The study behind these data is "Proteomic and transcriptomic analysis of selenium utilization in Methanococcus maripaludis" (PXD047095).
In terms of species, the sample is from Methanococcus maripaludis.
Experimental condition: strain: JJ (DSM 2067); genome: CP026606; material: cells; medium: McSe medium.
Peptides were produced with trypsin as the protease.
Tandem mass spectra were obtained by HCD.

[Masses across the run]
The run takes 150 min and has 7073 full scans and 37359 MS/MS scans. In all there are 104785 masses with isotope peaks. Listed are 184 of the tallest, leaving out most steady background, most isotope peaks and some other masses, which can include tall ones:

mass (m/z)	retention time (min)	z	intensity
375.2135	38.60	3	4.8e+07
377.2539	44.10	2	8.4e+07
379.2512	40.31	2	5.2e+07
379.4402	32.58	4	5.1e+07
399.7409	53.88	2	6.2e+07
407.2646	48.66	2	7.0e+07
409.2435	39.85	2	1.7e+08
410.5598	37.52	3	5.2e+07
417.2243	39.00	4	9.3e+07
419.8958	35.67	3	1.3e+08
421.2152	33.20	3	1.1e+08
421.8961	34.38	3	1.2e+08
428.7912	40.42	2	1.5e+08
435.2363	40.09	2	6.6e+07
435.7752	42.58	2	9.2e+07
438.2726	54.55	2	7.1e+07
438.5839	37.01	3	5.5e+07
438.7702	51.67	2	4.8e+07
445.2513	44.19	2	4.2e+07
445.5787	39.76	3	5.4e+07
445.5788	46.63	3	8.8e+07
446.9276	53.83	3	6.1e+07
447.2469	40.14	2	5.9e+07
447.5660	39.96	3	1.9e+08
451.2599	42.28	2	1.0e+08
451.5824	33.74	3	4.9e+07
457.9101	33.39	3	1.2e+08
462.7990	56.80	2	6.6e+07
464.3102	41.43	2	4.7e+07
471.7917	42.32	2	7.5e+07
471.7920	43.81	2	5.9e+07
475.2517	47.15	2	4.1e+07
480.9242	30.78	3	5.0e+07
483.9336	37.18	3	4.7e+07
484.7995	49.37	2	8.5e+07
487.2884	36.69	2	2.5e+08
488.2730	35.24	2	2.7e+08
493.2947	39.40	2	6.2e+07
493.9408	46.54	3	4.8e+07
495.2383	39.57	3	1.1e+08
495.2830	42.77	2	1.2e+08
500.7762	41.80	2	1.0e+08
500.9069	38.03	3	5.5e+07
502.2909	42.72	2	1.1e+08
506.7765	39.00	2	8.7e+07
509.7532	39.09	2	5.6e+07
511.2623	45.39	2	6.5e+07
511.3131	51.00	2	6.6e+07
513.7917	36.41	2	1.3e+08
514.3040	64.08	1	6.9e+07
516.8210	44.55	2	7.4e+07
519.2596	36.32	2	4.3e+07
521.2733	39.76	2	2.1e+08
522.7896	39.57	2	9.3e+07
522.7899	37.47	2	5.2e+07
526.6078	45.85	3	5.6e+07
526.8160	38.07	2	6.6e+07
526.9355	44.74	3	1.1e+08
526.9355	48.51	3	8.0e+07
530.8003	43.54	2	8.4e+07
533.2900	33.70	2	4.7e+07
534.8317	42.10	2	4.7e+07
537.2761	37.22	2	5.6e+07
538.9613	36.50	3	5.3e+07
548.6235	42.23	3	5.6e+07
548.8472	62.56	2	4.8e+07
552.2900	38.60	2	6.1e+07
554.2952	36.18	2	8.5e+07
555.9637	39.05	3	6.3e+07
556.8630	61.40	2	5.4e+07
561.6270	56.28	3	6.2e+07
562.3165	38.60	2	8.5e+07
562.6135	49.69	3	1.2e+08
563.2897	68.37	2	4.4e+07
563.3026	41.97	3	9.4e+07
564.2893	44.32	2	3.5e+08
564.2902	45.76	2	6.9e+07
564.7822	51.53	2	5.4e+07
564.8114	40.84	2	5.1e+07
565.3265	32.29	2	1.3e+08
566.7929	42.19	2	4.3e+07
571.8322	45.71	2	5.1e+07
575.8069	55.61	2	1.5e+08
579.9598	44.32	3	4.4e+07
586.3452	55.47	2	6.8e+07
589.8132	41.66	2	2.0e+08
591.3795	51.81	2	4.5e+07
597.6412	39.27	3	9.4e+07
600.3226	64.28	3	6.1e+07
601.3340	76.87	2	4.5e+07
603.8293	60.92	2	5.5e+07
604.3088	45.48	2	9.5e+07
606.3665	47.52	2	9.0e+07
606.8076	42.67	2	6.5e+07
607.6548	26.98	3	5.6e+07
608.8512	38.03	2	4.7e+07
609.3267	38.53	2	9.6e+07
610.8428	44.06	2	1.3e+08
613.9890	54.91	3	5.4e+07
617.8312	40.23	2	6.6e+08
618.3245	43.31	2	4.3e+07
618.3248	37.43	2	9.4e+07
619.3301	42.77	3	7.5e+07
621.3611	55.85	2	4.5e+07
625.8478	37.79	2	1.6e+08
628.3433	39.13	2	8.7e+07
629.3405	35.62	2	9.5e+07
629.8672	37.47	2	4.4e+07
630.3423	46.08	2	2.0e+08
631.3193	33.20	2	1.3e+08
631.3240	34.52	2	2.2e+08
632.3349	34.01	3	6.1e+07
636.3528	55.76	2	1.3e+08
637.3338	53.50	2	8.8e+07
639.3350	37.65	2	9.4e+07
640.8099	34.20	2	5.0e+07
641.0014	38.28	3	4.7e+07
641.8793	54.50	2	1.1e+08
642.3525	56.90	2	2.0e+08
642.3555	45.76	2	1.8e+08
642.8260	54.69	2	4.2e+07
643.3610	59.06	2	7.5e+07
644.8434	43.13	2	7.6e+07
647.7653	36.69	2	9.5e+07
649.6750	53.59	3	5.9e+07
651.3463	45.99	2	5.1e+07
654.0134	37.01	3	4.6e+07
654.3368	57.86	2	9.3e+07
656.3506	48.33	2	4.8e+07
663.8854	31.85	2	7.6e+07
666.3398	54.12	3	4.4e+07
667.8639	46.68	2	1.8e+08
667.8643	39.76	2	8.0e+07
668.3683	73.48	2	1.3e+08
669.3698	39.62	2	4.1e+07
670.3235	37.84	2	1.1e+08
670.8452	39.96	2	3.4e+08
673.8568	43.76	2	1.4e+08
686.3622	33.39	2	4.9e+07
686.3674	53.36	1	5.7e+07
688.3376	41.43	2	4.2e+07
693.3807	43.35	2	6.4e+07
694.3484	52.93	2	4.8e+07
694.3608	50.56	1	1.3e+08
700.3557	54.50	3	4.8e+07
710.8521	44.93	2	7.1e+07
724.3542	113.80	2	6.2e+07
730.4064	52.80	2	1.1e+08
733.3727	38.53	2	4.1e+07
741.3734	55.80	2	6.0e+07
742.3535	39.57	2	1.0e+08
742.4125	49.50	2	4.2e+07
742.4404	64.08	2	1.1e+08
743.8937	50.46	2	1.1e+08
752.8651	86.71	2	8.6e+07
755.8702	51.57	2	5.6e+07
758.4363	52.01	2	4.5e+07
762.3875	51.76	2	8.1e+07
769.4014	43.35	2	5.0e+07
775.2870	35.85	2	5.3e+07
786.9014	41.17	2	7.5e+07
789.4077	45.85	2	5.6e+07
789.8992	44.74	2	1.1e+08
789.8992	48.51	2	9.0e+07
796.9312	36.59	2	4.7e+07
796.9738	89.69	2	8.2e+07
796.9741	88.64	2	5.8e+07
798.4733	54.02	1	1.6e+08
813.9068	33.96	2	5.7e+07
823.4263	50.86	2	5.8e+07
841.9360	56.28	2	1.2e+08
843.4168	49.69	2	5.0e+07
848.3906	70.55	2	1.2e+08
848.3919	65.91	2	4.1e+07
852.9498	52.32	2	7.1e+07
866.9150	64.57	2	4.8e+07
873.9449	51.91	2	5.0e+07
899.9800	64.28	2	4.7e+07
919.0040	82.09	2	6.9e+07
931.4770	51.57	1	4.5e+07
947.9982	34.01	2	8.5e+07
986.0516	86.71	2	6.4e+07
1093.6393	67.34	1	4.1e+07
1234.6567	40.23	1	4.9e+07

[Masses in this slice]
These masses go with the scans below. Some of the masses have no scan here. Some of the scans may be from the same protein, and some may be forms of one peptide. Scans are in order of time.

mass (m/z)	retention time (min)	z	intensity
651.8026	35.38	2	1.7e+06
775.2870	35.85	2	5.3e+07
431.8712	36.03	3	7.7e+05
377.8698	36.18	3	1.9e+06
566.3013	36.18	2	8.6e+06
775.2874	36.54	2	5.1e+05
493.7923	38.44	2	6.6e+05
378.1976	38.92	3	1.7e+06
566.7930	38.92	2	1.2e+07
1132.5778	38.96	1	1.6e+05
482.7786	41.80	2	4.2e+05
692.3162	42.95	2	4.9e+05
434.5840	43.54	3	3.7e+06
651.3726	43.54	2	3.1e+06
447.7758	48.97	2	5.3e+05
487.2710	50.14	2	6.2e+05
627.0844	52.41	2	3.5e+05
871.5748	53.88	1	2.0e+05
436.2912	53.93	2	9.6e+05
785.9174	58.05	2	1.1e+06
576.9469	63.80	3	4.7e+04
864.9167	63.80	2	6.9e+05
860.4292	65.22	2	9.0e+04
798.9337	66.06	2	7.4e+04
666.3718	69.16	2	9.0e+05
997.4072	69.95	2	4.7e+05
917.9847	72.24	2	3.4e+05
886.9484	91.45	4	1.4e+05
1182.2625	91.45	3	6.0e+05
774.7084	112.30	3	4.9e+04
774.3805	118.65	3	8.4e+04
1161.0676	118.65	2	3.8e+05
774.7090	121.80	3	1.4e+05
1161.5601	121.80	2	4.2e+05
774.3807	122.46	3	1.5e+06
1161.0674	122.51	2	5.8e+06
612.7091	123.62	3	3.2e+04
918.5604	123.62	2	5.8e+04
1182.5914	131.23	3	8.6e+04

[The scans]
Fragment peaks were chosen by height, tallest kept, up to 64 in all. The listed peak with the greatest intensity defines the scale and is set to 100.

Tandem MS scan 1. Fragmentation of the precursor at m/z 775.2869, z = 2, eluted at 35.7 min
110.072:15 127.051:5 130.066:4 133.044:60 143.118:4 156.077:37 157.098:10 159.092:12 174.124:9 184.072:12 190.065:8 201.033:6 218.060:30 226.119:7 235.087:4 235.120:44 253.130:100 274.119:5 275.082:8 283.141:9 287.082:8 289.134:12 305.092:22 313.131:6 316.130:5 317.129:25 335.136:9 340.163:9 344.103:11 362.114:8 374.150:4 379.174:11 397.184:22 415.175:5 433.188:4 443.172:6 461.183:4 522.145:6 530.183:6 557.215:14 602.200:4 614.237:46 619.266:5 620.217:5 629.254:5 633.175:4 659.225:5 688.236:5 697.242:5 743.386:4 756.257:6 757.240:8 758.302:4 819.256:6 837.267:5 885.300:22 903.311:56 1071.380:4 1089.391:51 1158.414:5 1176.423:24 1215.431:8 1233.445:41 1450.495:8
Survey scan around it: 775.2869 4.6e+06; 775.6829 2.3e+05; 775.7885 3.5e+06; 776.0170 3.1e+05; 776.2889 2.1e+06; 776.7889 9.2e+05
Candidate: VGC(cam)GSWEC(cam)GC(cam)GSPH
Estimated probability: 99%
Peak identities:
* 156.08 = y1
* 253.13 = y2
* 340.16 = y3
* 397.18 = y4
* 557.22 = y5
* 614.24 = y6
* 903.31 = y8
* 1089.39 = y9
* 1176.42 = y10
* 1233.45 = y11
* 697.24 = y12++
* 1450.50 = y13
* 157.10 = b2
* 317.13 = b3
* 374.15 = b4
* 461.18 = b5
* 235.12 = y2-H2O
* 379.17 = y4-H2O
* 756.26 = y7-H2O
* 885.30 = y8-H2O
* 1071.38 = y9-H2O
* 1158.41 = y10-H2O
* 1215.43 = y11-H2O
* 688.24 = y12-H2O++
* 443.17 = b5-H2O
* 629.25 = b6-H2O
* 758.30 = b7-H2O
* 289.13 = a3
* 433.19 = a5
* 190.07 = internal-GC(cam)-CO
* 218.06 = internal-GC(cam)
* 274.12 = internal-SW
* 275.08 = internal-GC(cam)G
* 287.08 = internal-C(cam)GS-H2O
* 305.09 = internal-C(cam)GS
* 316.13 = internal-WE
* 362.11 = internal-GC(cam)GS
* 110.07 = H immonium
* 133.04 = C(cam) immonium
* 159.09 = W immonium

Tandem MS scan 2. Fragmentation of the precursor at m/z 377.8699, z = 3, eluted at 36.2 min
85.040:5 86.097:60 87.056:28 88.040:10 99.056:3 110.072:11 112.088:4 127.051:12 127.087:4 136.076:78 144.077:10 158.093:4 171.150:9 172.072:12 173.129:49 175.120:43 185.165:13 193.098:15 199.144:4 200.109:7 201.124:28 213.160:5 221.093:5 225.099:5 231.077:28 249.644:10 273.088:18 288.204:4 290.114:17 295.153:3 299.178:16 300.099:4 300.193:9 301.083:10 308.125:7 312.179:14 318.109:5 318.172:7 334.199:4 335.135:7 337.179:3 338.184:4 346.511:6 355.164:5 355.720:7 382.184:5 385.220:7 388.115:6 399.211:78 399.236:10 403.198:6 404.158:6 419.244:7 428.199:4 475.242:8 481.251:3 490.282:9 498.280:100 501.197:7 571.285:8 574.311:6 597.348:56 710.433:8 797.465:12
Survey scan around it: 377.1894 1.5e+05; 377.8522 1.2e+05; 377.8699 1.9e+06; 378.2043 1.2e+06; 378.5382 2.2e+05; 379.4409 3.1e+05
Candidate: NGYSLVVSHR
Estimated probability: 99%
Peak identities:
* 175.12 = y1
* 312.18 = y2
* 399.21 = y3
* 200.11 = y3++
* 498.28 = y4
* 249.64 = y4++
* 597.35 = y5
* 299.18 = y5++
* 710.43 = y6
* 355.72 = y6++
* 797.47 = y7
* 399.24 = y7++
* 172.07 = b2
* 335.14 = b3
* 158.09 = y1-NH3
* 295.15 = y2-NH3
* 382.18 = y3-NH3
* 481.25 = y4-NH3
* 318.11 = b3-NH3
* 404.16 = b4-H2O
* 87.06 = a1
* 144.08 = a2
* 171.15 = internal-VV-CO
* 173.13 = internal-SL-CO
* 185.17 = internal-LV-CO
* 193.10 = internal-GY-CO
* 199.14 = internal-VV
* 201.12 = internal-SL
* 213.16 = internal-LV
* 221.09 = internal-GY
* 225.10 = internal-SH
* 290.11 = internal-GYS-H2O
* 300.19 = internal-SLV
* 308.13 = internal-GYS
* 86.10 = L/I immonium
* 110.07 = H immonium
* 112.09 = R-NH3 immonium
* 136.08 = Y immonium

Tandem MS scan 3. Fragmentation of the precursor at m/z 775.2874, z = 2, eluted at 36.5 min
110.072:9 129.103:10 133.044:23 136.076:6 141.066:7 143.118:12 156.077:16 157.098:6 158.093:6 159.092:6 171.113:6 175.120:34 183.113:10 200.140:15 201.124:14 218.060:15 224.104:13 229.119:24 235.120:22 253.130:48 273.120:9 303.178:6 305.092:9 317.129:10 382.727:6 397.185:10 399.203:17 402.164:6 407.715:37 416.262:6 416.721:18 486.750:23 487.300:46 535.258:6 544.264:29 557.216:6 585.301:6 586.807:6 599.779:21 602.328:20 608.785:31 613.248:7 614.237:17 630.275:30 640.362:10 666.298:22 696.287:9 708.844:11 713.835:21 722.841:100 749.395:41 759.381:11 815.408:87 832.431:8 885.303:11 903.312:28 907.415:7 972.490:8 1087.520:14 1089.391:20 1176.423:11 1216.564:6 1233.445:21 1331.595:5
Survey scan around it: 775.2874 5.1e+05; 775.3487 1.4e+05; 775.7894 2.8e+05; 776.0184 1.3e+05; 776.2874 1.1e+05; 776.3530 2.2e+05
Same precursor as scan 1. Shared peaks include scan 1's y2, y4, y5, y6, y8, y9, y10 and y11.
Candidate: VGC(cam)GSWEC(cam)GC(cam)GSPH
Estimated probability: 99%
Peak identities:
* 156.08 = y1
* 253.13 = y2
* 397.19 = y4
* 557.22 = y5
* 614.24 = y6
* 903.31 = y8
* 1089.39 = y9
* 1176.42 = y10
* 1233.45 = y11
* 157.10 = b2
* 317.13 = b3
* 235.12 = y2-H2O
* 885.30 = y8-H2O
* 129.10 = a2
* 305.09 = internal-C(cam)GS
* 110.07 = H immonium
* 133.04 = C(cam) immonium
* 159.09 = W immonium

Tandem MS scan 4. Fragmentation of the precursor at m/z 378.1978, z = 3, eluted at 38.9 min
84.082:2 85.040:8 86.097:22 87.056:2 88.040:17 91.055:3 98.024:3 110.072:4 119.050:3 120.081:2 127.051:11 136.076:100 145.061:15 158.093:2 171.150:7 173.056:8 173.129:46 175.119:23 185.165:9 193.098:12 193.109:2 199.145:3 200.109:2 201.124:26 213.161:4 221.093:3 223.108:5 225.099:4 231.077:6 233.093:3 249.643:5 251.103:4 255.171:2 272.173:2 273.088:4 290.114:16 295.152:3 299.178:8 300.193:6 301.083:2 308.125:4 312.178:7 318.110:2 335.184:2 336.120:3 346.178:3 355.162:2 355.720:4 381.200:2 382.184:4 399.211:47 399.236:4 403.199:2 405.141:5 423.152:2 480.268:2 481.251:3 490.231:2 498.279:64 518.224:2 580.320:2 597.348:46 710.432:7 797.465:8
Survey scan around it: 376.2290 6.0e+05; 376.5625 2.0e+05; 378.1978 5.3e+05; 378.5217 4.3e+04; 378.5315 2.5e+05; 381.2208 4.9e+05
Compared with scan 2, this peptide measures about 0.98 Da heavier. Shared peaks include that scan's y4, y4++, y5, y5++, y6, y6++, y7 and y7++. Shifted by that mass: scan 2's b2 to 173.06, b3 to 336.12.
Candidate: N(deam)GYSLVVSHR
Estimated probability: 98%
Peak identities:
* 175.12 = y1
* 312.18 = y2
* 399.21 = y3
* 200.11 = y3++
* 498.28 = y4
* 249.64 = y4++
* 597.35 = y5
* 299.18 = y5++
* 710.43 = y6
* 355.72 = y6++
* 797.47 = y7
* 399.24 = y7++
* 173.06 = b2
* 336.12 = b3
* 423.15 = b4
* 158.09 = y1-NH3
* 295.15 = y2-NH3
* 381.20 = y3-H2O
* 382.18 = y3-NH3
* 480.27 = y4-H2O
* 481.25 = y4-NH3
* 580.32 = y5-NH3
* 318.11 = b3-H2O
* 405.14 = b4-H2O
* 518.22 = b5-H2O
* 88.04 = a1
* 145.06 = a2
* 308.13 = a3
* 171.15 = internal-VV-CO
* 173.13 = internal-SL-CO
* 185.17 = internal-LV-CO
* 193.10 = internal-GY-CO
* 199.15 = internal-VV
* 201.12 = internal-SL
* 213.16 = internal-LV
* 221.09 = internal-GY
* 223.11 = internal-YS-CO
* 225.10 = internal-SH
* 233.09 = internal-YS-H2O
* 251.10 = internal-YS
* 300.19 = internal-SLV
* 86.10 = L/I immonium
* 110.07 = H immonium
* 136.08 = Y immonium

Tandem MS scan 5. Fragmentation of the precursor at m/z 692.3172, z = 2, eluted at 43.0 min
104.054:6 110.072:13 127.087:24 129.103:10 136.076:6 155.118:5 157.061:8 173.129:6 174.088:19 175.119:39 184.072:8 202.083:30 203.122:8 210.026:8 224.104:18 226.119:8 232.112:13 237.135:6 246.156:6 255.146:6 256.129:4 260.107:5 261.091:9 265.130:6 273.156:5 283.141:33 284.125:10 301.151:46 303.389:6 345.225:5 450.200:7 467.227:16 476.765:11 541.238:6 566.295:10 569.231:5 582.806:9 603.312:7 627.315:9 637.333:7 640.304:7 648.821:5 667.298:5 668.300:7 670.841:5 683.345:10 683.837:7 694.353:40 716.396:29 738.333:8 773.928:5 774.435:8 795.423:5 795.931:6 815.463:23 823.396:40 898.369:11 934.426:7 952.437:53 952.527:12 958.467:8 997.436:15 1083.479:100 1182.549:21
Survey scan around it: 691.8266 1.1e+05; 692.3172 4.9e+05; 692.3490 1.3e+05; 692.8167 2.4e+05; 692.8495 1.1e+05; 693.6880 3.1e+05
Candidate: NSVMEEGAVYER
Estimated probability: 99%
Peak identities:
* 175.12 = y1
* 467.23 = y3
* 566.30 = y4
* 637.33 = y5
* 694.35 = y6
* 823.40 = y7
* 952.44 = y8
* 1083.48 = y9
* 1182.55 = y10
* 202.08 = b2
* 301.15 = b3
* 450.20 = y3-NH3
* 934.43 = y8-H2O
* 184.07 = b2-H2O
* 283.14 = b3-H2O
* 284.13 = b3-NH3
* 174.09 = a2
* 273.16 = a3
* 261.09 = internal-ME
* 104.05 = M immonium
* 136.08 = Y immonium

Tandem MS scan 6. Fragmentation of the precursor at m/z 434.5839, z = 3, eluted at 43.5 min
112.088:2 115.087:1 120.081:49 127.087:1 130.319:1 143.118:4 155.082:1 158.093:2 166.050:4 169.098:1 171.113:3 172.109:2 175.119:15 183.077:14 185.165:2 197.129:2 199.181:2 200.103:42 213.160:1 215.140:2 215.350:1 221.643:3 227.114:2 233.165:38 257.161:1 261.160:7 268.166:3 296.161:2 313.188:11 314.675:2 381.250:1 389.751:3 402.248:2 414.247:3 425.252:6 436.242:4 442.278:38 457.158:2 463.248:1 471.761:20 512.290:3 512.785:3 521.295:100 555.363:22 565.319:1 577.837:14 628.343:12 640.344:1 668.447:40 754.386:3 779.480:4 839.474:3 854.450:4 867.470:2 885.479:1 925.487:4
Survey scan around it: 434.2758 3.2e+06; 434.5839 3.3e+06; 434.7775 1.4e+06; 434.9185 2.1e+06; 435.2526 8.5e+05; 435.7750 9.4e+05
Candidate: FIVASRPENLR
Estimated probability: 99%
Peak identities:
* 175.12 = y1
* 402.25 = y3
* 628.34 = y5
* 314.68 = y5++
* 436.24 = y7++
* 471.76 = y8++
* 521.30 = y9++
* 577.84 = y10++
* 261.16 = b2
* 158.09 = y1-NH3
* 854.45 = y7-NH3
* 925.49 = y8-NH3
* 463.25 = y8-NH3++
* 512.29 = y9-H2O++
* 512.79 = y9-NH3++
* 233.17 = a2
* 143.12 = internal-VA-CO
* 171.11 = internal-VA
* 185.17 = internal-IV-CO
* 213.16 = internal-IV
* 414.25 = internal-VASR
* 112.09 = R-NH3 immonium
* 120.08 = F immonium

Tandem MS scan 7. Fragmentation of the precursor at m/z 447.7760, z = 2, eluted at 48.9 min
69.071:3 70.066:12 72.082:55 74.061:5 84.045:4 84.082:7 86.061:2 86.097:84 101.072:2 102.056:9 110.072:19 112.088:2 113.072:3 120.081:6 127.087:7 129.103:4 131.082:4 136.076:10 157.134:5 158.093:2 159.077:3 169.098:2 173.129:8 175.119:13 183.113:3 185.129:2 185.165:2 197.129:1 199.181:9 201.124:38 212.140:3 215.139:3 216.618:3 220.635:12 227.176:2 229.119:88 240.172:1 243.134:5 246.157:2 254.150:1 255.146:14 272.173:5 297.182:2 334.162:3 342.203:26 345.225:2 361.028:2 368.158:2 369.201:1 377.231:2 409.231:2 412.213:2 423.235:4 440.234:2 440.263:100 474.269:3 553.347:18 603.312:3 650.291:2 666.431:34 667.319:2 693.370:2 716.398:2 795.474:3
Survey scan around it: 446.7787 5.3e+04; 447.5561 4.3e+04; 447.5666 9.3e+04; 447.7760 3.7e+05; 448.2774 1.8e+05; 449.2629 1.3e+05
Candidate: VELLPAPR
Estimated probability: 99%
Peak identities:
* 175.12 = y1
* 272.17 = y2
* 440.26 = y4
* 220.64 = y4++
* 553.35 = y5
* 666.43 = y6
* 795.47 = y7
* 229.12 = b2
* 342.20 = b3
* 158.09 = y1-NH3
* 255.15 = y2-NH3
* 423.24 = y4-NH3
* 201.12 = a2
* 169.10 = internal-PA
* 199.18 = internal-LL-CO
* 215.14 = internal-EL-CO
* 227.18 = internal-LL
* 243.13 = internal-EL
* 70.07 = P immonium
* 72.08 = V immonium
* 84.05 = E-H2O immonium
* 86.10 = L/I immonium
* 102.06 = E immonium
* 112.09 = R-NH3 immonium

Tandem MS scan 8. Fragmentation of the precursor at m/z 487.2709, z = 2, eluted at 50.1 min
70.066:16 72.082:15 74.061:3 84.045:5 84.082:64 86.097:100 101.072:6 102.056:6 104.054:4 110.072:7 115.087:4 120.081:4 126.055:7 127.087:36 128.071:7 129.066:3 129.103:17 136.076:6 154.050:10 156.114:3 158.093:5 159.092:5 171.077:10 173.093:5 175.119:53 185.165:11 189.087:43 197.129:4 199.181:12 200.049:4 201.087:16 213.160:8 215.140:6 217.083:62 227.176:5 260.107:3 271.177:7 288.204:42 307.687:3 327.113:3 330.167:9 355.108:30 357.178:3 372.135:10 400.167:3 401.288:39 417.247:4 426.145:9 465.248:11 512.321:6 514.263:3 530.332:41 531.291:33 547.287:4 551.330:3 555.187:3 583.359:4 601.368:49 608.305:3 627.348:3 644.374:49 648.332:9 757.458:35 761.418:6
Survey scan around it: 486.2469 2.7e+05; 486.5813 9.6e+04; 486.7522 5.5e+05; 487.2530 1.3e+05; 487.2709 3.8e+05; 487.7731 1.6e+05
Candidate: SEILNELR
Estimated probability: 95%
Peak identities:
* 175.12 = y1
* 288.20 = y2
* 417.25 = y3
* 531.29 = y4
* 644.37 = y5
* 757.46 = y6
* 217.08 = b2
* 330.17 = b3
* 158.09 = y1-NH3
* 271.18 = y2-NH3
* 514.26 = y4-NH3
* 627.35 = y5-NH3
* 189.09 = a2
* 199.18 = internal-IL-CO
* 227.18 = internal-IL
* 357.18 = internal-LNE
* 84.05 = E-H2O immonium
* 86.10 = L/I immonium
* 102.06 = E immonium

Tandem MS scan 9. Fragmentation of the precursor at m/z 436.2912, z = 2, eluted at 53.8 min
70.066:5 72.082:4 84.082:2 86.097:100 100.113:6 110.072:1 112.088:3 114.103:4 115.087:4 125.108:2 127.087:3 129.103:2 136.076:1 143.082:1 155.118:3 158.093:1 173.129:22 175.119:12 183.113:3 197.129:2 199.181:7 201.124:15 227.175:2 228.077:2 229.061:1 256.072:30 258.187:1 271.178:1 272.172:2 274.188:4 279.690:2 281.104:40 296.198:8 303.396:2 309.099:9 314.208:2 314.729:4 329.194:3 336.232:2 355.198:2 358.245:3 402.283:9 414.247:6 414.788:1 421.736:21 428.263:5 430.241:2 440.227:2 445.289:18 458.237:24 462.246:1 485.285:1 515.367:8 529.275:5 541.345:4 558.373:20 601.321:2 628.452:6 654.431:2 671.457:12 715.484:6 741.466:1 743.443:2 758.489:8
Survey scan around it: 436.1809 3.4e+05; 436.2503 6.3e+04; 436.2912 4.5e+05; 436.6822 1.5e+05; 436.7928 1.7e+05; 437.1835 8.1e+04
Candidate: LSLIK(carb)VR
Estimated probability: 85%
Other contenders: other [15%]
Peak identities:
* 175.12 = y1
* 274.19 = y2
* 445.29 = y3
* 558.37 = y4
* 279.69 = y4++
* 671.46 = y5
* 336.23 = y5++
* 758.49 = y6
* 201.12 = b2
* 314.21 = b3
* 158.09 = y1-NH3
* 428.26 = y3-NH3
* 541.35 = y4-NH3
* 271.18 = y4-NH3++
* 654.43 = y5-NH3
* 741.47 = y6-NH3
* 183.11 = b2-H2O
* 296.20 = b3-H2O
* 173.13 = a2
* 199.18 = internal-LI-CO
* 227.18 = internal-LI
* 72.08 = V immonium
* 86.10 = L/I immonium
* 112.09 = R-NH3 immonium

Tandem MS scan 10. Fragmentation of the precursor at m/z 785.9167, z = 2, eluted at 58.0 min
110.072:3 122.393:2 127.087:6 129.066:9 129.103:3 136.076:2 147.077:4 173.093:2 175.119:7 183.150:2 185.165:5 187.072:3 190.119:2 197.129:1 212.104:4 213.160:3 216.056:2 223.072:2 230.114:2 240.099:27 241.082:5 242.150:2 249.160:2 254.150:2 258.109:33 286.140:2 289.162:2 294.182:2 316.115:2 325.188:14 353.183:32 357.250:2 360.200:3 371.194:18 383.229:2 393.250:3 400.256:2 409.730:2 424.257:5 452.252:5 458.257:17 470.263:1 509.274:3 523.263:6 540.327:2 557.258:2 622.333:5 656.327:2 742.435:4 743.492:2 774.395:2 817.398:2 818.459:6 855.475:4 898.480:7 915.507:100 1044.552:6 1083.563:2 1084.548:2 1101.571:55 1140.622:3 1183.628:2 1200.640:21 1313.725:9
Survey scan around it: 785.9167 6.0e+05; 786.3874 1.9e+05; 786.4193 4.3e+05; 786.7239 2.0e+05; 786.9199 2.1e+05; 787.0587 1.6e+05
Candidate: EQLVGEPPVVYANR
Estimated probability: 99%
Peak identities:
* 175.12 = y1
* 289.16 = y2
* 360.20 = y3
* 523.26 = y4
* 622.33 = y5
* 818.46 = y7
* 409.73 = y7++
* 915.51 = y8
* 458.26 = y8++
* 1044.55 = y9
* 1101.57 = y10
* 1200.64 = y11
* 1313.73 = y12
* 258.11 = b2
* 371.19 = b3
* 470.26 = b4
* 656.33 = b6
* 898.48 = y8-NH3
* 1083.56 = y10-H2O
* 1084.55 = y10-NH3
* 240.10 = b2-H2O
* 241.08 = b2-NH3
* 353.18 = b3-H2O
* 452.25 = b4-H2O
* 509.27 = b5-H2O
* 230.11 = a2
* 185.17 = internal-LV-CO
* 187.07 = internal-GE
* 197.13 = internal-PV
* 213.16 = internal-LV
* 242.15 = internal-QL
* 286.14 = internal-VGE
* 294.18 = internal-PPV
* 393.25 = internal-PPVV
* 136.08 = Y immonium

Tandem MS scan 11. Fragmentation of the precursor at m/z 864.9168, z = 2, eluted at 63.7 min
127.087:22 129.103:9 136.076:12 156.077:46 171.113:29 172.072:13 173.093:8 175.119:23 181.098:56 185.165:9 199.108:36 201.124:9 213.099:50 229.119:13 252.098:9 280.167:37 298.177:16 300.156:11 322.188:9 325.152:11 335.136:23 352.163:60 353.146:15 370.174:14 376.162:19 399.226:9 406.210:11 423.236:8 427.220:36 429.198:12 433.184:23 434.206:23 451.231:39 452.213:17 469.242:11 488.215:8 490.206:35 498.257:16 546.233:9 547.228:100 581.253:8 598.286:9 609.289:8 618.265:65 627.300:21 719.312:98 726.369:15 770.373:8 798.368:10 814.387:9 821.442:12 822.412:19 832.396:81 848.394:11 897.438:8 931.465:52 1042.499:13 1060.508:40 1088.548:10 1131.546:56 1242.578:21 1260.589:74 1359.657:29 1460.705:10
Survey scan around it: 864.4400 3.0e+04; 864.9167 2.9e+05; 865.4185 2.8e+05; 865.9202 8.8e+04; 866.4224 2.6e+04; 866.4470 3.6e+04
Candidate: GNPTVEAEVLTAGGGYGH
Estimated probability: 99%
Peak identities:
* 156.08 = y1
* 213.10 = y2
* 376.16 = y3
* 433.18 = y4
* 490.21 = y5
* 547.23 = y6
* 618.27 = y7
* 719.31 = y8
* 832.40 = y9
* 931.47 = y10
* 1060.51 = y11
* 1131.55 = y12
* 1260.59 = y13
* 1359.66 = y14
* 1460.71 = y15
* 172.07 = b2
* 370.17 = b4
* 469.24 = b5
* 598.29 = b6
* 798.37 = b8
* 897.44 = b9
* 814.39 = y9-H2O
* 1042.50 = y11-H2O
* 1242.58 = y13-H2O
* 770.37 = y16-H2O++
* 252.10 = b3-NH3
* 352.16 = b4-H2O
* 353.15 = b4-NH3
* 451.23 = b5-H2O
* 452.21 = b5-NH3
* 581.25 = b6-NH3
* 171.11 = internal-PT-CO
* 173.09 = internal-TA
* 181.10 = internal-PT-H2O
* 199.11 = internal-PT
* 201.12 = internal-TV
* 229.12 = internal-VE
* 280.17 = internal-PTV-H2O
* 298.18 = internal-PTV
* 300.16 = internal-VEA
* 335.14 = internal-GGGY
* 427.22 = internal-PTVE
* 429.20 = internal-VEAE
* 498.26 = internal-PTVEA
* 627.30 = internal-PTVEAE
* 136.08 = Y immonium

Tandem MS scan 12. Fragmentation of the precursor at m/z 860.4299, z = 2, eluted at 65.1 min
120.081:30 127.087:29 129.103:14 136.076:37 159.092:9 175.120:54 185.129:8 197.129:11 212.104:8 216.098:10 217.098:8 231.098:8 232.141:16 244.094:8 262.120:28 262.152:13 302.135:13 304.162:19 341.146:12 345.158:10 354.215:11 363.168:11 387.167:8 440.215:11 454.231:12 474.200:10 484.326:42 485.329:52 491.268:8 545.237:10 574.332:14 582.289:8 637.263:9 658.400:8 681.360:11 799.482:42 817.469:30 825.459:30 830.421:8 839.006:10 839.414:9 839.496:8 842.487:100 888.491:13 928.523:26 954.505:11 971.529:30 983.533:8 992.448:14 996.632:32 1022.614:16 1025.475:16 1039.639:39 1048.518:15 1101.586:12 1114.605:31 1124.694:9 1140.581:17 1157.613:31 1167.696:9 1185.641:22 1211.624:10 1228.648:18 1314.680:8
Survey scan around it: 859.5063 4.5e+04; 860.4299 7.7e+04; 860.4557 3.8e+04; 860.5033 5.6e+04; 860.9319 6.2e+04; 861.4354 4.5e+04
Candidate: FNTEAWEPK(carb)TQIGR
Estimated probability: 90%
Peak identities:
* 175.12 = y1
* 232.14 = y2
* 574.33 = y5
* 842.49 = y7
* 971.53 = y8
* 1157.61 = y9
* 1228.65 = y10
* 262.12 = b2
* 363.17 = b3
* 825.46 = y7-NH3
* 954.51 = y8-NH3
* 1140.58 = y9-NH3
* 1211.62 = y10-NH3
* 345.16 = b3-H2O
* 474.20 = b4-H2O
* 545.24 = b5-H2O
* 302.14 = internal-TEA
* 387.17 = internal-EAW
* 120.08 = F immonium
* 159.09 = W immonium

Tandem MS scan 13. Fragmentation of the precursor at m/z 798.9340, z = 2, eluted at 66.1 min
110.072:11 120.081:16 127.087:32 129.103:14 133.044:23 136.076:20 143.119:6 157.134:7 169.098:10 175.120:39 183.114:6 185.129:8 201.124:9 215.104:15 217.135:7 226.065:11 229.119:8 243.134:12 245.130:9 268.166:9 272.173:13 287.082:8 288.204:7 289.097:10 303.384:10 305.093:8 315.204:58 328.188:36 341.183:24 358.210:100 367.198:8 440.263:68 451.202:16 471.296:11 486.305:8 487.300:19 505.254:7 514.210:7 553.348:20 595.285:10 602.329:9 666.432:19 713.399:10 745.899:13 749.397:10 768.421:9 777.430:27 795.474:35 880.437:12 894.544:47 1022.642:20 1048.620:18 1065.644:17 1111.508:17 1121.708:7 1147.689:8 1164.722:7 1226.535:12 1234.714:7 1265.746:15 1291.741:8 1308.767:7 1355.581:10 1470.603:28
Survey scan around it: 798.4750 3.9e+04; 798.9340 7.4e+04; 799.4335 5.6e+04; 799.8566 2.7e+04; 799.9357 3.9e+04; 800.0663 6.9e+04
Compared with scan 7, the neutral mass is about 702.32 Da heavier. The peaks in common include that scan's y1, y2, y4, y5, y6 and y7.
Candidate: GAC(cam)GSVK(carb)VELLPAPR
Estimated probability: 90%
Peak identities:
* 175.12 = y1
* 272.17 = y2
* 440.26 = y4
* 553.35 = y5
* 666.43 = y6
* 795.47 = y7
* 894.54 = y8
* 1065.64 = y9
* 1164.72 = y10
* 1308.77 = y12
* 289.10 = b3
* 1048.62 = y9-NH3
* 1147.69 = y10-NH3
* 1234.71 = y11-NH3
* 1291.74 = y12-NH3
* 514.21 = b6-H2O
* 287.08 = internal-C(cam)GS-H2O
* 305.09 = internal-C(cam)GS
* 358.21 = internal-SVK(carb)
* 133.04 = C(cam) immonium

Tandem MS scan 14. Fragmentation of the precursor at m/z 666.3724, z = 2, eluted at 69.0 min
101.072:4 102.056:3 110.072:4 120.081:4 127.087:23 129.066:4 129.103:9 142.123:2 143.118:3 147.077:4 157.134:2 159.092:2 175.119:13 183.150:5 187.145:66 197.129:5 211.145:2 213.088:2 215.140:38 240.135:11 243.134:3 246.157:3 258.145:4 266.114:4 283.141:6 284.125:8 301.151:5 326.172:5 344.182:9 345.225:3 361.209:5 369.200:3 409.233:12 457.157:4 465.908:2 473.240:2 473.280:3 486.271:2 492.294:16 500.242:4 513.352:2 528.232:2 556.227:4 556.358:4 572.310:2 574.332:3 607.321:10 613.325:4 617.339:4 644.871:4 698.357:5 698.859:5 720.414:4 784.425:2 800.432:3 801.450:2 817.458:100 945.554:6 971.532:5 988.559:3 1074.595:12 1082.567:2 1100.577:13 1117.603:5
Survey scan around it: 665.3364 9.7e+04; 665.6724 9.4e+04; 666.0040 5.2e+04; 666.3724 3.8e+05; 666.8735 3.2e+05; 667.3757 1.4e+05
Candidate: TIEK(carb)PIDFVAR
Estimated probability: 90%
Peak identities:
* 175.12 = y1
* 246.16 = y2
* 345.23 = y3
* 492.29 = y4
* 607.32 = y5
* 817.46 = y7
* 409.23 = y7++
* 988.56 = y8
* 1117.60 = y9
* 215.14 = b2
* 344.18 = b3
* 800.43 = y7-NH3
* 971.53 = y8-NH3
* 486.27 = y8-NH3++
* 1100.58 = y9-NH3
* 197.13 = b2-H2O
* 326.17 = b3-H2O
* 187.15 = a2
* 183.15 = internal-PI-CO
* 211.15 = internal-PI
* 243.13 = internal-IE
* 283.14 = internal-EK(carb)-H2O
* 301.15 = internal-EK(carb)
* 473.24 = internal-PIDF
* 572.31 = internal-PIDFV
* 102.06 = E immonium
* 120.08 = F immonium

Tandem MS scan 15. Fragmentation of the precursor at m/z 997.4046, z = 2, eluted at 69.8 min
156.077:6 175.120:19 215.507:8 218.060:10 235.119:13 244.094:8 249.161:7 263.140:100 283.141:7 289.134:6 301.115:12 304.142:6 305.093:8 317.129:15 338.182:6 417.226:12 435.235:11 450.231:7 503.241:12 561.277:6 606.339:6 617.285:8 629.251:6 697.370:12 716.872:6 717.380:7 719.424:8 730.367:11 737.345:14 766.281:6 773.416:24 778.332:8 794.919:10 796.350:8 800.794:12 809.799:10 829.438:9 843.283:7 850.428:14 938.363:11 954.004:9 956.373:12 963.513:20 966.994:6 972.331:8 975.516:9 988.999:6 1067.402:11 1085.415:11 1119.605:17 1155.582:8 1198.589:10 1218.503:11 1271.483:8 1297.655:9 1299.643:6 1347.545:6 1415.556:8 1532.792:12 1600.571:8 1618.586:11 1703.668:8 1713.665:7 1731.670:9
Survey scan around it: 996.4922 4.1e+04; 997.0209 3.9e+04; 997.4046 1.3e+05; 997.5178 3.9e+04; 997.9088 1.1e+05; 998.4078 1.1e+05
Against scan 3, the neutral mass is about 444.23 Da heavier. The peaks in common include that scan's b3. Moved by the same mass: scan 3's y2 to 697.37 (y6 here), y8 to 1347.55 (y12 here).
Candidate: VGC(cam)GSWEC(cam)GC(cam)GSPHSIPF
Estimated probability: 90%
Peak identities:
* 263.14 = y2
* 697.37 = y6
* 1218.50 = y11
* 1347.55 = y12
* 317.13 = b3
* 766.28 = b14++
* 1618.59 = b15
* 809.80 = b15++
* 1731.67 = b16
* 629.25 = b6-H2O
* 1600.57 = b15-H2O
* 800.79 = b15-H2O++
* 1713.67 = b16-H2O
* 289.13 = a3
* 1703.67 = a16
* 305.09 = internal-C(cam)GS
* 338.18 = internal-HSI
* 435.24 = internal-PHSI

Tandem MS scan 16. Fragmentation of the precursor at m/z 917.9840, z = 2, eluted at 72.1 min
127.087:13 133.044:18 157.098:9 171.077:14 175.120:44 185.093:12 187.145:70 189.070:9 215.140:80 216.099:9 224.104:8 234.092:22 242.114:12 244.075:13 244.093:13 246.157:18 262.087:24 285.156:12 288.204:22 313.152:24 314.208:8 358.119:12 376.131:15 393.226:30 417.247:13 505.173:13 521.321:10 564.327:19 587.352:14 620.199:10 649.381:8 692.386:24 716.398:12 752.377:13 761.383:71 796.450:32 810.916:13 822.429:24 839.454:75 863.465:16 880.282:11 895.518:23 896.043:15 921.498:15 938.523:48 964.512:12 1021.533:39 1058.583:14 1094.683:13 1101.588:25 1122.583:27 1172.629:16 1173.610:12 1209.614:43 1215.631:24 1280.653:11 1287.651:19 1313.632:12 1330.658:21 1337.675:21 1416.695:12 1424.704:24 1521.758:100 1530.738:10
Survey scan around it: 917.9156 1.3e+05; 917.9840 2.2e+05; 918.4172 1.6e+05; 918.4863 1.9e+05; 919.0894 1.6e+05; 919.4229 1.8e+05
Candidate: TIVPSGASTGTFEAVELR
Estimated probability: 99%
Peak identities:
* 175.12 = y1
* 288.20 = y2
* 417.25 = y3
* 587.35 = y5
* 716.40 = y6
* 863.47 = y7
* 964.51 = y8
* 1021.53 = y9
* 1122.58 = y10
* 1209.61 = y11
* 1280.65 = y12
* 1337.68 = y13
* 1424.70 = y14
* 1521.76 = y15
* 761.38 = y15++
* 810.92 = y16++
* 215.14 = b2
* 314.21 = b3
* 752.38 = y15-H2O++
* 187.15 = a2
* 157.10 = internal-PS-CO
* 185.09 = internal-PS
* 216.10 = internal-SGA
* 224.10 = internal-PSG-H2O
* 242.11 = internal-PSG
* 313.15 = internal-PSGA

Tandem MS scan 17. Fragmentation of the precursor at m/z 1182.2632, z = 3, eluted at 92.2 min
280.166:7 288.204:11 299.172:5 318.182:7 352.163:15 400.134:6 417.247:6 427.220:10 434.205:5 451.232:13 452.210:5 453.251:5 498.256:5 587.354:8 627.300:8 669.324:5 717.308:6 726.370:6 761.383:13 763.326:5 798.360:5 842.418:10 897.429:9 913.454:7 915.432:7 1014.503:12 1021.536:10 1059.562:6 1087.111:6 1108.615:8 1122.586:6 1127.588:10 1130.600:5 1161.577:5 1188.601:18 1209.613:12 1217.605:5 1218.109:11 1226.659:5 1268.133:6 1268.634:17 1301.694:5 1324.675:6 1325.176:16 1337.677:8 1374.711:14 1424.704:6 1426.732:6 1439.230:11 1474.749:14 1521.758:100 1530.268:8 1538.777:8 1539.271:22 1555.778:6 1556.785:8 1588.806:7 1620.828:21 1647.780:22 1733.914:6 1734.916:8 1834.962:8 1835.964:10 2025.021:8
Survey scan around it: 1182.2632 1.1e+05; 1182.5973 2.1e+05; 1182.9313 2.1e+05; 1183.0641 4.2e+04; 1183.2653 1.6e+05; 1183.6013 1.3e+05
Compared with scan 16, the neutral mass is about 1709.81 Da heavier. Recurring here: scan 16's y5, y9, y10, y11, y13, y14, y15 and y15++.
Candidate: GNPTVEAEVLTAGGGYGHTIVPSGASTGTFEAVELR
Estimated probability: 99%
Peak identities:
* 288.20 = y2
* 417.25 = y3
* 587.35 = y5
* 1021.54 = y9
* 1122.59 = y10
* 1209.61 = y11
* 1337.68 = y13
* 1424.70 = y14
* 1521.76 = y15
* 761.38 = y15++
* 1620.83 = y16
* 1733.91 = y17
* 1834.96 = y18
* 1217.61 = y25++
* 1268.13 = y26++
* 1324.68 = y27++
* 1538.78 = y31++
* 669.32 = b7
* 798.36 = b8
* 897.43 = b9
* 1530.27 = y31-NH3++
* 352.16 = b4-H2O
* 451.23 = b5-H2O
* 427.22 = internal-PTVE
* 498.26 = internal-PTVEA
* 627.30 = internal-PTVEAE
* 1218.11 = y25++ isotope
* 1325.18 = y27++ isotope
* 1539.27 = y31++ isotope
* 1734.92 = y17 isotope
* 1835.96 = y18 isotope

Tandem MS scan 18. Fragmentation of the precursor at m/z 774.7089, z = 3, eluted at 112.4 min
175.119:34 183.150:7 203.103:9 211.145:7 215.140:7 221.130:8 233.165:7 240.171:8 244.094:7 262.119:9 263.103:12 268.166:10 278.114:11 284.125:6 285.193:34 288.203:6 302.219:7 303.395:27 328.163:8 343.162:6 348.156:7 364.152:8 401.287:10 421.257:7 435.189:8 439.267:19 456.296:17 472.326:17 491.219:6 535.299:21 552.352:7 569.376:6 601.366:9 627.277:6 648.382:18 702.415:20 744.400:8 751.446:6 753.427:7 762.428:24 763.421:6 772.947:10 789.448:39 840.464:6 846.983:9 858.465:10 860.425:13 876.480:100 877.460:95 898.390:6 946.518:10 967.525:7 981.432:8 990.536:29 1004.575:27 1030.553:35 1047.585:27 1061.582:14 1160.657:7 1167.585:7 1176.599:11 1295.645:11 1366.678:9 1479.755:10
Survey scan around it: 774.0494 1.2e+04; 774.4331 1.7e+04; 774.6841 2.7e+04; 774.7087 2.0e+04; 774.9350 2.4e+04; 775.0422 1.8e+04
Candidate: TTYNFAEATFDALN(deam)NLNFVR
Estimated probability: 85%
Other contenders: TTYNFAEATFDALNN(deam)LNFVR [15%]
Peak identities for the leading candidate:
* 175.12 = y1
* 421.26 = y3
* 535.30 = y4
* 648.38 = y5
* 762.43 = y6
* 877.46 = y7
* 990.54 = y8
* 1061.58 = y9
* 1176.60 = y10
* 203.10 = b2
* 627.28 = b5
* 898.39 = b8
* 860.43 = y7-NH3
* 348.16 = b3-H2O
* 981.43 = b9-H2O
* 343.16 = internal-LN(deam)N
* 364.15 = internal-TFD
* 435.19 = internal-ATFD

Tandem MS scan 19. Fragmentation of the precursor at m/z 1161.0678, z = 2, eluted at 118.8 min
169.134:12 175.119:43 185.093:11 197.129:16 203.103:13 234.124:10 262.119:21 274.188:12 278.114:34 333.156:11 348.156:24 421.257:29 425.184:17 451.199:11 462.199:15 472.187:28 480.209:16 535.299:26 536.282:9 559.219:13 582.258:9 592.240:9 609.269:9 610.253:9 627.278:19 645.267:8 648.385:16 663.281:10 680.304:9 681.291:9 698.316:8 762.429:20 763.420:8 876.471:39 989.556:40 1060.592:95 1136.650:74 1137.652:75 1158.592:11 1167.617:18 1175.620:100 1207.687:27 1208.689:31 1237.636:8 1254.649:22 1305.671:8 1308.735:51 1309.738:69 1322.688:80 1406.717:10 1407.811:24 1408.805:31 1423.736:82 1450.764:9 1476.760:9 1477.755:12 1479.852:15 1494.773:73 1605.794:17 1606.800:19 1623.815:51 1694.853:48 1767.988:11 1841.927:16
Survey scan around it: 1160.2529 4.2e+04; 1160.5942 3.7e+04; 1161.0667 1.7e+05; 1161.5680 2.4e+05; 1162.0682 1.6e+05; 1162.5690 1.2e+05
Relative to scan 18, the neutral mass is about 0.98 Da lighter. Recurring here: that scan's b2, b5, y1, y3, y4, y5 and y6. Shifted by that mass: that scan's y7 to 876.47, y8 to 989.56, y9 to 1060.59, y10 to 1175.62.
Candidate: TTYNFAEATFDALNNLNFVR
Estimated probability: 99%
Peak identities:
* 175.12 = y1
* 274.19 = y2
* 421.26 = y3
* 535.30 = y4
* 648.39 = y5
* 762.43 = y6
* 876.47 = y7
* 989.56 = y8
* 1060.59 = y9
* 1175.62 = y10
* 1322.69 = y11
* 1423.74 = y12
* 1494.77 = y13
* 1623.82 = y14
* 1694.85 = y15
* 1841.93 = y16
* 203.10 = b2
* 480.21 = b4
* 627.28 = b5
* 698.32 = b6
* 1158.59 = y10-NH3
* 1305.67 = y11-NH3
* 1406.72 = y12-NH3
* 1476.76 = y13-H2O
* 1477.76 = y13-NH3
* 1605.79 = y14-H2O
* 1606.80 = y14-NH3
* 185.09 = b2-H2O
* 348.16 = b3-H2O
* 462.20 = b4-H2O
* 609.27 = b5-H2O
* 610.25 = b5-NH3
* 680.30 = b6-H2O
* 681.29 = b6-NH3
* 234.12 = internal-NF-CO
* 262.12 = internal-NF
* 278.11 = internal-YN
* 333.16 = internal-NFA
* 425.18 = internal-YNF

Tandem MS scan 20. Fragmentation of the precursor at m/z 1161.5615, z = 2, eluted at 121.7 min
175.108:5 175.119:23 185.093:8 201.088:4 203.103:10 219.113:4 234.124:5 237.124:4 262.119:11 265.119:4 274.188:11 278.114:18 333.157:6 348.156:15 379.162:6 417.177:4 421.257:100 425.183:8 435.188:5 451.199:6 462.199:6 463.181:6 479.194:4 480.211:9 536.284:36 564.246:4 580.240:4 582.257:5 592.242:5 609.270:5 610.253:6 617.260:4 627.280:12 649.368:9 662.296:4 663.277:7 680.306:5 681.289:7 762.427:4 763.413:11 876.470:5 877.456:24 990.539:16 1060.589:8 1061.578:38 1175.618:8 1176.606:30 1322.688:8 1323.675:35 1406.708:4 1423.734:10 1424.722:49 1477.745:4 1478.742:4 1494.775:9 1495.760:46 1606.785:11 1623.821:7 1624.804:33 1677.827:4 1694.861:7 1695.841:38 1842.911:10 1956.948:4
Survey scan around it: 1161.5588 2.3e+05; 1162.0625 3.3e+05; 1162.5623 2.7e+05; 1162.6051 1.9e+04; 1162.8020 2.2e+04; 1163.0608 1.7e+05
The same neutral mass as scan 18, at another charge, but 9 min later. A modification may sit on another residue here, which would move the fragments between the two sites. Shared peaks include that scan's b2, b5, y1, y3, y7, y8, y9 and y10.
Candidate: TTYNFAEATFDALNNLN(deam)FVR
Estimated probability: 99%
Peak identities:
* 175.12 = y1
* 274.19 = y2
* 421.26 = y3
* 536.28 = y4
* 649.37 = y5
* 763.41 = y6
* 877.46 = y7
* 990.54 = y8
* 1061.58 = y9
* 1176.61 = y10
* 1323.68 = y11
* 1424.72 = y12
* 1495.76 = y13
* 1624.80 = y14
* 1695.84 = y15
* 1842.91 = y16
* 1956.95 = y17
* 203.10 = b2
* 480.21 = b4
* 627.28 = b5
* 1406.71 = y12-H2O
* 1477.75 = y13-H2O
* 1478.74 = y13-NH3
* 1606.79 = y14-H2O
* 1677.83 = y15-H2O
* 185.09 = b2-H2O
* 348.16 = b3-H2O
* 462.20 = b4-H2O
* 463.18 = b4-NH3
* 609.27 = b5-H2O
* 610.25 = b5-NH3
* 680.31 = b6-H2O
* 681.29 = b6-NH3
* 175.11 = a2
* 201.09 = internal-AE
* 219.11 = internal-FA
* 234.12 = internal-NF-CO
* 237.12 = internal-TY-CO
* 262.12 = internal-NF
* 265.12 = internal-TY
* 278.11 = internal-YN
* 333.16 = internal-NFA
* 379.16 = internal-TYN
* 425.18 = internal-YNF
* 435.19 = internal-ATFD

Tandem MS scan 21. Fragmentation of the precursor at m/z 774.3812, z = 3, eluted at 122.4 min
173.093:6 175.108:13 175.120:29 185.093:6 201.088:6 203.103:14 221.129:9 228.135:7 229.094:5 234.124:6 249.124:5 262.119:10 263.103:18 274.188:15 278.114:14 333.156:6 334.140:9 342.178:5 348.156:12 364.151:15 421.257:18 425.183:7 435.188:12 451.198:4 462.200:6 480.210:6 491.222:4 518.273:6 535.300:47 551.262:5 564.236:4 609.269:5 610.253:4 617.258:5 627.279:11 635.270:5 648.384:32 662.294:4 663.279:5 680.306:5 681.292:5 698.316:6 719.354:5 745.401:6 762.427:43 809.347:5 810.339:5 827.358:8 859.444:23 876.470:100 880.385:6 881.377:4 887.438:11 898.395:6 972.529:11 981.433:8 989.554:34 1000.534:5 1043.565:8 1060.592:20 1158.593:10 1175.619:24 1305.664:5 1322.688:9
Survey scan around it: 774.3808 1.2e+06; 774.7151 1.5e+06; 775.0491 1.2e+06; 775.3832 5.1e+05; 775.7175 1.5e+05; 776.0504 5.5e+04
Same neutral mass as scan 19, at another charge, but 4 min later. The peaks in common include that scan's y4, y5, y6, y7, y8, y9, y10 and y11.
Candidate: TTYNFAEATFDALNNLNFVR
Estimated probability: 99%
Peak identities:
* 175.12 = y1
* 274.19 = y2
* 421.26 = y3
* 535.30 = y4
* 648.38 = y5
* 762.43 = y6
* 876.47 = y7
* 989.55 = y8
* 1060.59 = y9
* 1175.62 = y10
* 1322.69 = y11
* 203.10 = b2
* 480.21 = b4
* 627.28 = b5
* 698.32 = b6
* 827.36 = b7
* 898.40 = b8
* 518.27 = y4-NH3
* 745.40 = y6-NH3
* 859.44 = y7-NH3
* 972.53 = y8-NH3
* 1043.57 = y9-NH3
* 1158.59 = y10-NH3
* 1305.66 = y11-NH3
* 185.09 = b2-H2O
* 348.16 = b3-H2O
* 462.20 = b4-H2O
* 609.27 = b5-H2O
* 610.25 = b5-NH3
* 680.31 = b6-H2O
* 681.29 = b6-NH3
* 809.35 = b7-H2O
* 810.34 = b7-NH3
* 880.39 = b8-H2O
* 881.38 = b8-NH3
* 981.43 = b9-H2O
* 175.11 = a2
* 173.09 = internal-AT
* 201.09 = internal-AE
* 221.13 = internal-TF-CO
* 228.14 = internal-LN
* 229.09 = internal-NN
* 234.12 = internal-NF-CO
* 249.12 = internal-TF
* 262.12 = internal-NF
* 263.10 = internal-FD
* 278.11 = internal-YN
* 333.16 = internal-NFA
* 334.14 = internal-FDA
* 342.18 = internal-LNN
* 364.15 = internal-TFD
* 425.18 = internal-YNF
* 435.19 = internal-ATFD

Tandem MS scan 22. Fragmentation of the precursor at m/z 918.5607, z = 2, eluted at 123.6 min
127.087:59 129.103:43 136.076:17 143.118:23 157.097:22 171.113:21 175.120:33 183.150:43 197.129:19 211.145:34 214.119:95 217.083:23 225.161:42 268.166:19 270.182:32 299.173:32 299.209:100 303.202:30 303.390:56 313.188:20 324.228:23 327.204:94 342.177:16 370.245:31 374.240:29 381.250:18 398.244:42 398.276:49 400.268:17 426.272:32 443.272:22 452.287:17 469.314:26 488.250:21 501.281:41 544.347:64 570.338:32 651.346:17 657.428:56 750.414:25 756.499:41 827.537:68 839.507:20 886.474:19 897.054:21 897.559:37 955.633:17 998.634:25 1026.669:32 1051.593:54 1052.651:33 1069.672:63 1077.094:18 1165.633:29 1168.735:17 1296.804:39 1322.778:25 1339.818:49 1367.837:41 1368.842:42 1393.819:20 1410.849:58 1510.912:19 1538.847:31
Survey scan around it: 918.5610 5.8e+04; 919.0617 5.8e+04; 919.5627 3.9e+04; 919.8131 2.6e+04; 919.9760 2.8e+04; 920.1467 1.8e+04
Candidate: GVGLVAGNVAK(carb)AVLGLAGVK
Estimated probability: 90%
Peak identities:
* 303.20 = y3
* 374.24 = y4
* 544.35 = y6
* 657.43 = y7
* 756.50 = y8
* 827.54 = y9
* 998.63 = y10
* 1069.67 = y11
* 1168.74 = y12
* 1339.82 = y14
* 1410.85 = y15
* 157.10 = b2
* 214.12 = b3
* 327.20 = b4
* 426.27 = b5
* 1052.65 = y11-NH3
* 1322.78 = y14-NH3
* 1393.82 = y15-NH3
* 651.35 = b8-NH3
* 750.41 = b9-NH3
* 129.10 = a2
* 299.21 = a4
* 398.28 = a5
* 143.12 = internal-GL-CO
* 171.11 = internal-GL
* 270.18 = internal-VGL
* 299.17 = internal-GLAG
* 342.18 = internal-VAGN

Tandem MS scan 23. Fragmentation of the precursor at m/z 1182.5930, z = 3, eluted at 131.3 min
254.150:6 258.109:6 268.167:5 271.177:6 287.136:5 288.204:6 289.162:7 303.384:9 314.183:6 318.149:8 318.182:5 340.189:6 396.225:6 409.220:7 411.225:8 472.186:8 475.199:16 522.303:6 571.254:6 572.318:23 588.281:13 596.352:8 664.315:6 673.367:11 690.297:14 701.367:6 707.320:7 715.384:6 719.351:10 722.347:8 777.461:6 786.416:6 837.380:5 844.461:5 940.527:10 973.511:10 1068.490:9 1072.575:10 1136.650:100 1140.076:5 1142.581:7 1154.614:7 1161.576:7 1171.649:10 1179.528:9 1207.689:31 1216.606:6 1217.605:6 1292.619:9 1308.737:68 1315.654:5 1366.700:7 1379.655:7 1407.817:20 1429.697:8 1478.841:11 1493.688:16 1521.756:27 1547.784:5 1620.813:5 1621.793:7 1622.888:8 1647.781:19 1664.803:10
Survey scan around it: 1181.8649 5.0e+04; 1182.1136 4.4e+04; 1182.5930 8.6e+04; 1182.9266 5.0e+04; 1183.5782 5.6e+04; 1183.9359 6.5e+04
Candidate: GN(deam)PTVEAEVLTAGGGYGHTIVPSGASTGTFEAVELR
Estimated probability: 35%
Other contenders: other [65%]
Peak identities:
* 288.20 = y2
* 1521.76 = y15
* 1620.81 = y16
* 1217.61 = y25++
* 271.18 = y2-NH3
* 1315.65 = y27-H2O++
* 1429.70 = y29-H2O++

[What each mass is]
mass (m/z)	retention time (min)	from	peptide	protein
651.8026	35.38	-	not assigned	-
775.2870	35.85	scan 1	VGC(cam)GSWEC(cam)GC(cam)GSPH	rps5
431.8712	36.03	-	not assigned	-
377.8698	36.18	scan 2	NGYSLVVSHR	eno
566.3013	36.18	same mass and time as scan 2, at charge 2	NGYSLVVSHR	eno
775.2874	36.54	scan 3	VGC(cam)GSWEC(cam)GC(cam)GSPH	rps5
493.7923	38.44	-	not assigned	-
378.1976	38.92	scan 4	N(deam)GYSLVVSHR	eno
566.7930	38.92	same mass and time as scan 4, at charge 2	N(deam)GYSLVVSHR	eno
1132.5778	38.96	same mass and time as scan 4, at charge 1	N(deam)GYSLVVSHR	eno
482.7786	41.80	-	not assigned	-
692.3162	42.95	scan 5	NSVMEEGAVYER	MMP0678
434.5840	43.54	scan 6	FIVASRPENLR	pfkC
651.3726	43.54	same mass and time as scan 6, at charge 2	FIVASRPENLR	pfkC
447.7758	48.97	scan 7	VELLPAPR	rps5
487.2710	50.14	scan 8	SEILNELR	tRNA-t(6)A37 methylthiotransferase (A0A7J9PTZ7)
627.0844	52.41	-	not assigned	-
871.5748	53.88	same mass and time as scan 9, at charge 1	LSLIK(carb)VR	rps5
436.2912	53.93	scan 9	LSLIK(carb)VR	rps5
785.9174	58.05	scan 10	EQLVGEPPVVYANR	MMP0678
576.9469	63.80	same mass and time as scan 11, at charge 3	GNPTVEAEVLTAGGGYGH	eno
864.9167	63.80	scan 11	GNPTVEAEVLTAGGGYGH	eno
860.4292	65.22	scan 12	FNTEAWEPK(carb)TQIGR	rps5
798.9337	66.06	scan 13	GAC(cam)GSVK(carb)VELLPAPR	rps5
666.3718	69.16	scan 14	TIEK(carb)PIDFVAR	pfkC
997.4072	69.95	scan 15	VGC(cam)GSWEC(cam)GC(cam)GSPHSIPF	rps5
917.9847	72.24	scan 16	TIVPSGASTGTFEAVELR	eno
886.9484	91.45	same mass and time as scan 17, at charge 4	GNPTVEAEVLTAGGGYGHTIVPSGASTGTFEAVELR	eno
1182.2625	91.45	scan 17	GNPTVEAEVLTAGGGYGHTIVPSGASTGTFEAVELR	eno
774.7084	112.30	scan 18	TTYNFAEATFDALN(deam)NLNFVR (site uncertain)	rps5
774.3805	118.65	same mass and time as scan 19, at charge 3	TTYNFAEATFDALNNLNFVR	rps5
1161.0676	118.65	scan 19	TTYNFAEATFDALNNLNFVR	rps5
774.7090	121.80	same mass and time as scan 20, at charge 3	TTYNFAEATFDALNNLN(deam)FVR	rps5
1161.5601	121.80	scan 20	TTYNFAEATFDALNNLN(deam)FVR	rps5
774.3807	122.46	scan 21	TTYNFAEATFDALNNLNFVR	rps5
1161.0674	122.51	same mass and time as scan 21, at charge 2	TTYNFAEATFDALNNLNFVR	rps5
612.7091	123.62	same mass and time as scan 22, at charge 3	GVGLVAGNVAK(carb)AVLGLAGVK	rps5
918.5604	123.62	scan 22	GVGLVAGNVAK(carb)AVLGLAGVK	rps5
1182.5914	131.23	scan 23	GN(deam)PTVEAEVLTAGGGYGHTIVPSGASTGTFEAVELR (only a guess)	eno, if the peptide is right

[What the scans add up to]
- Scans 1, 3, 7, 9, 12, 13, 15, 18, 19, 20, 21 and 22: 8 peptides of Small ribosomal subunit protein uS5 (rps5, Q6LXD3). These scans cover residues 11-24, 115-139, 143-177 and 189-208 of its 225 residues.
- Scans 2, 4, 11, 16 and 17: 4 peptides of Enolase (eno, Q6M075). These scans cover residues 20-55 and 358-367 of its 426 residues. Scan 23 may belong here too.
- Scans 5 and 10: 2 peptides of Putative HTH-type transcriptional regulatory protein MMP0678 (MMP0678, Q6LZF1). These scans cover residues 79-90 and 103-116 of its 326 residues.
- Scans 6 and 14: 2 peptides of ADP-specific phosphofructokinase (pfkC, A0A2L1CC22). These scans cover residues 57-67 and 195-205 of its 463 residues.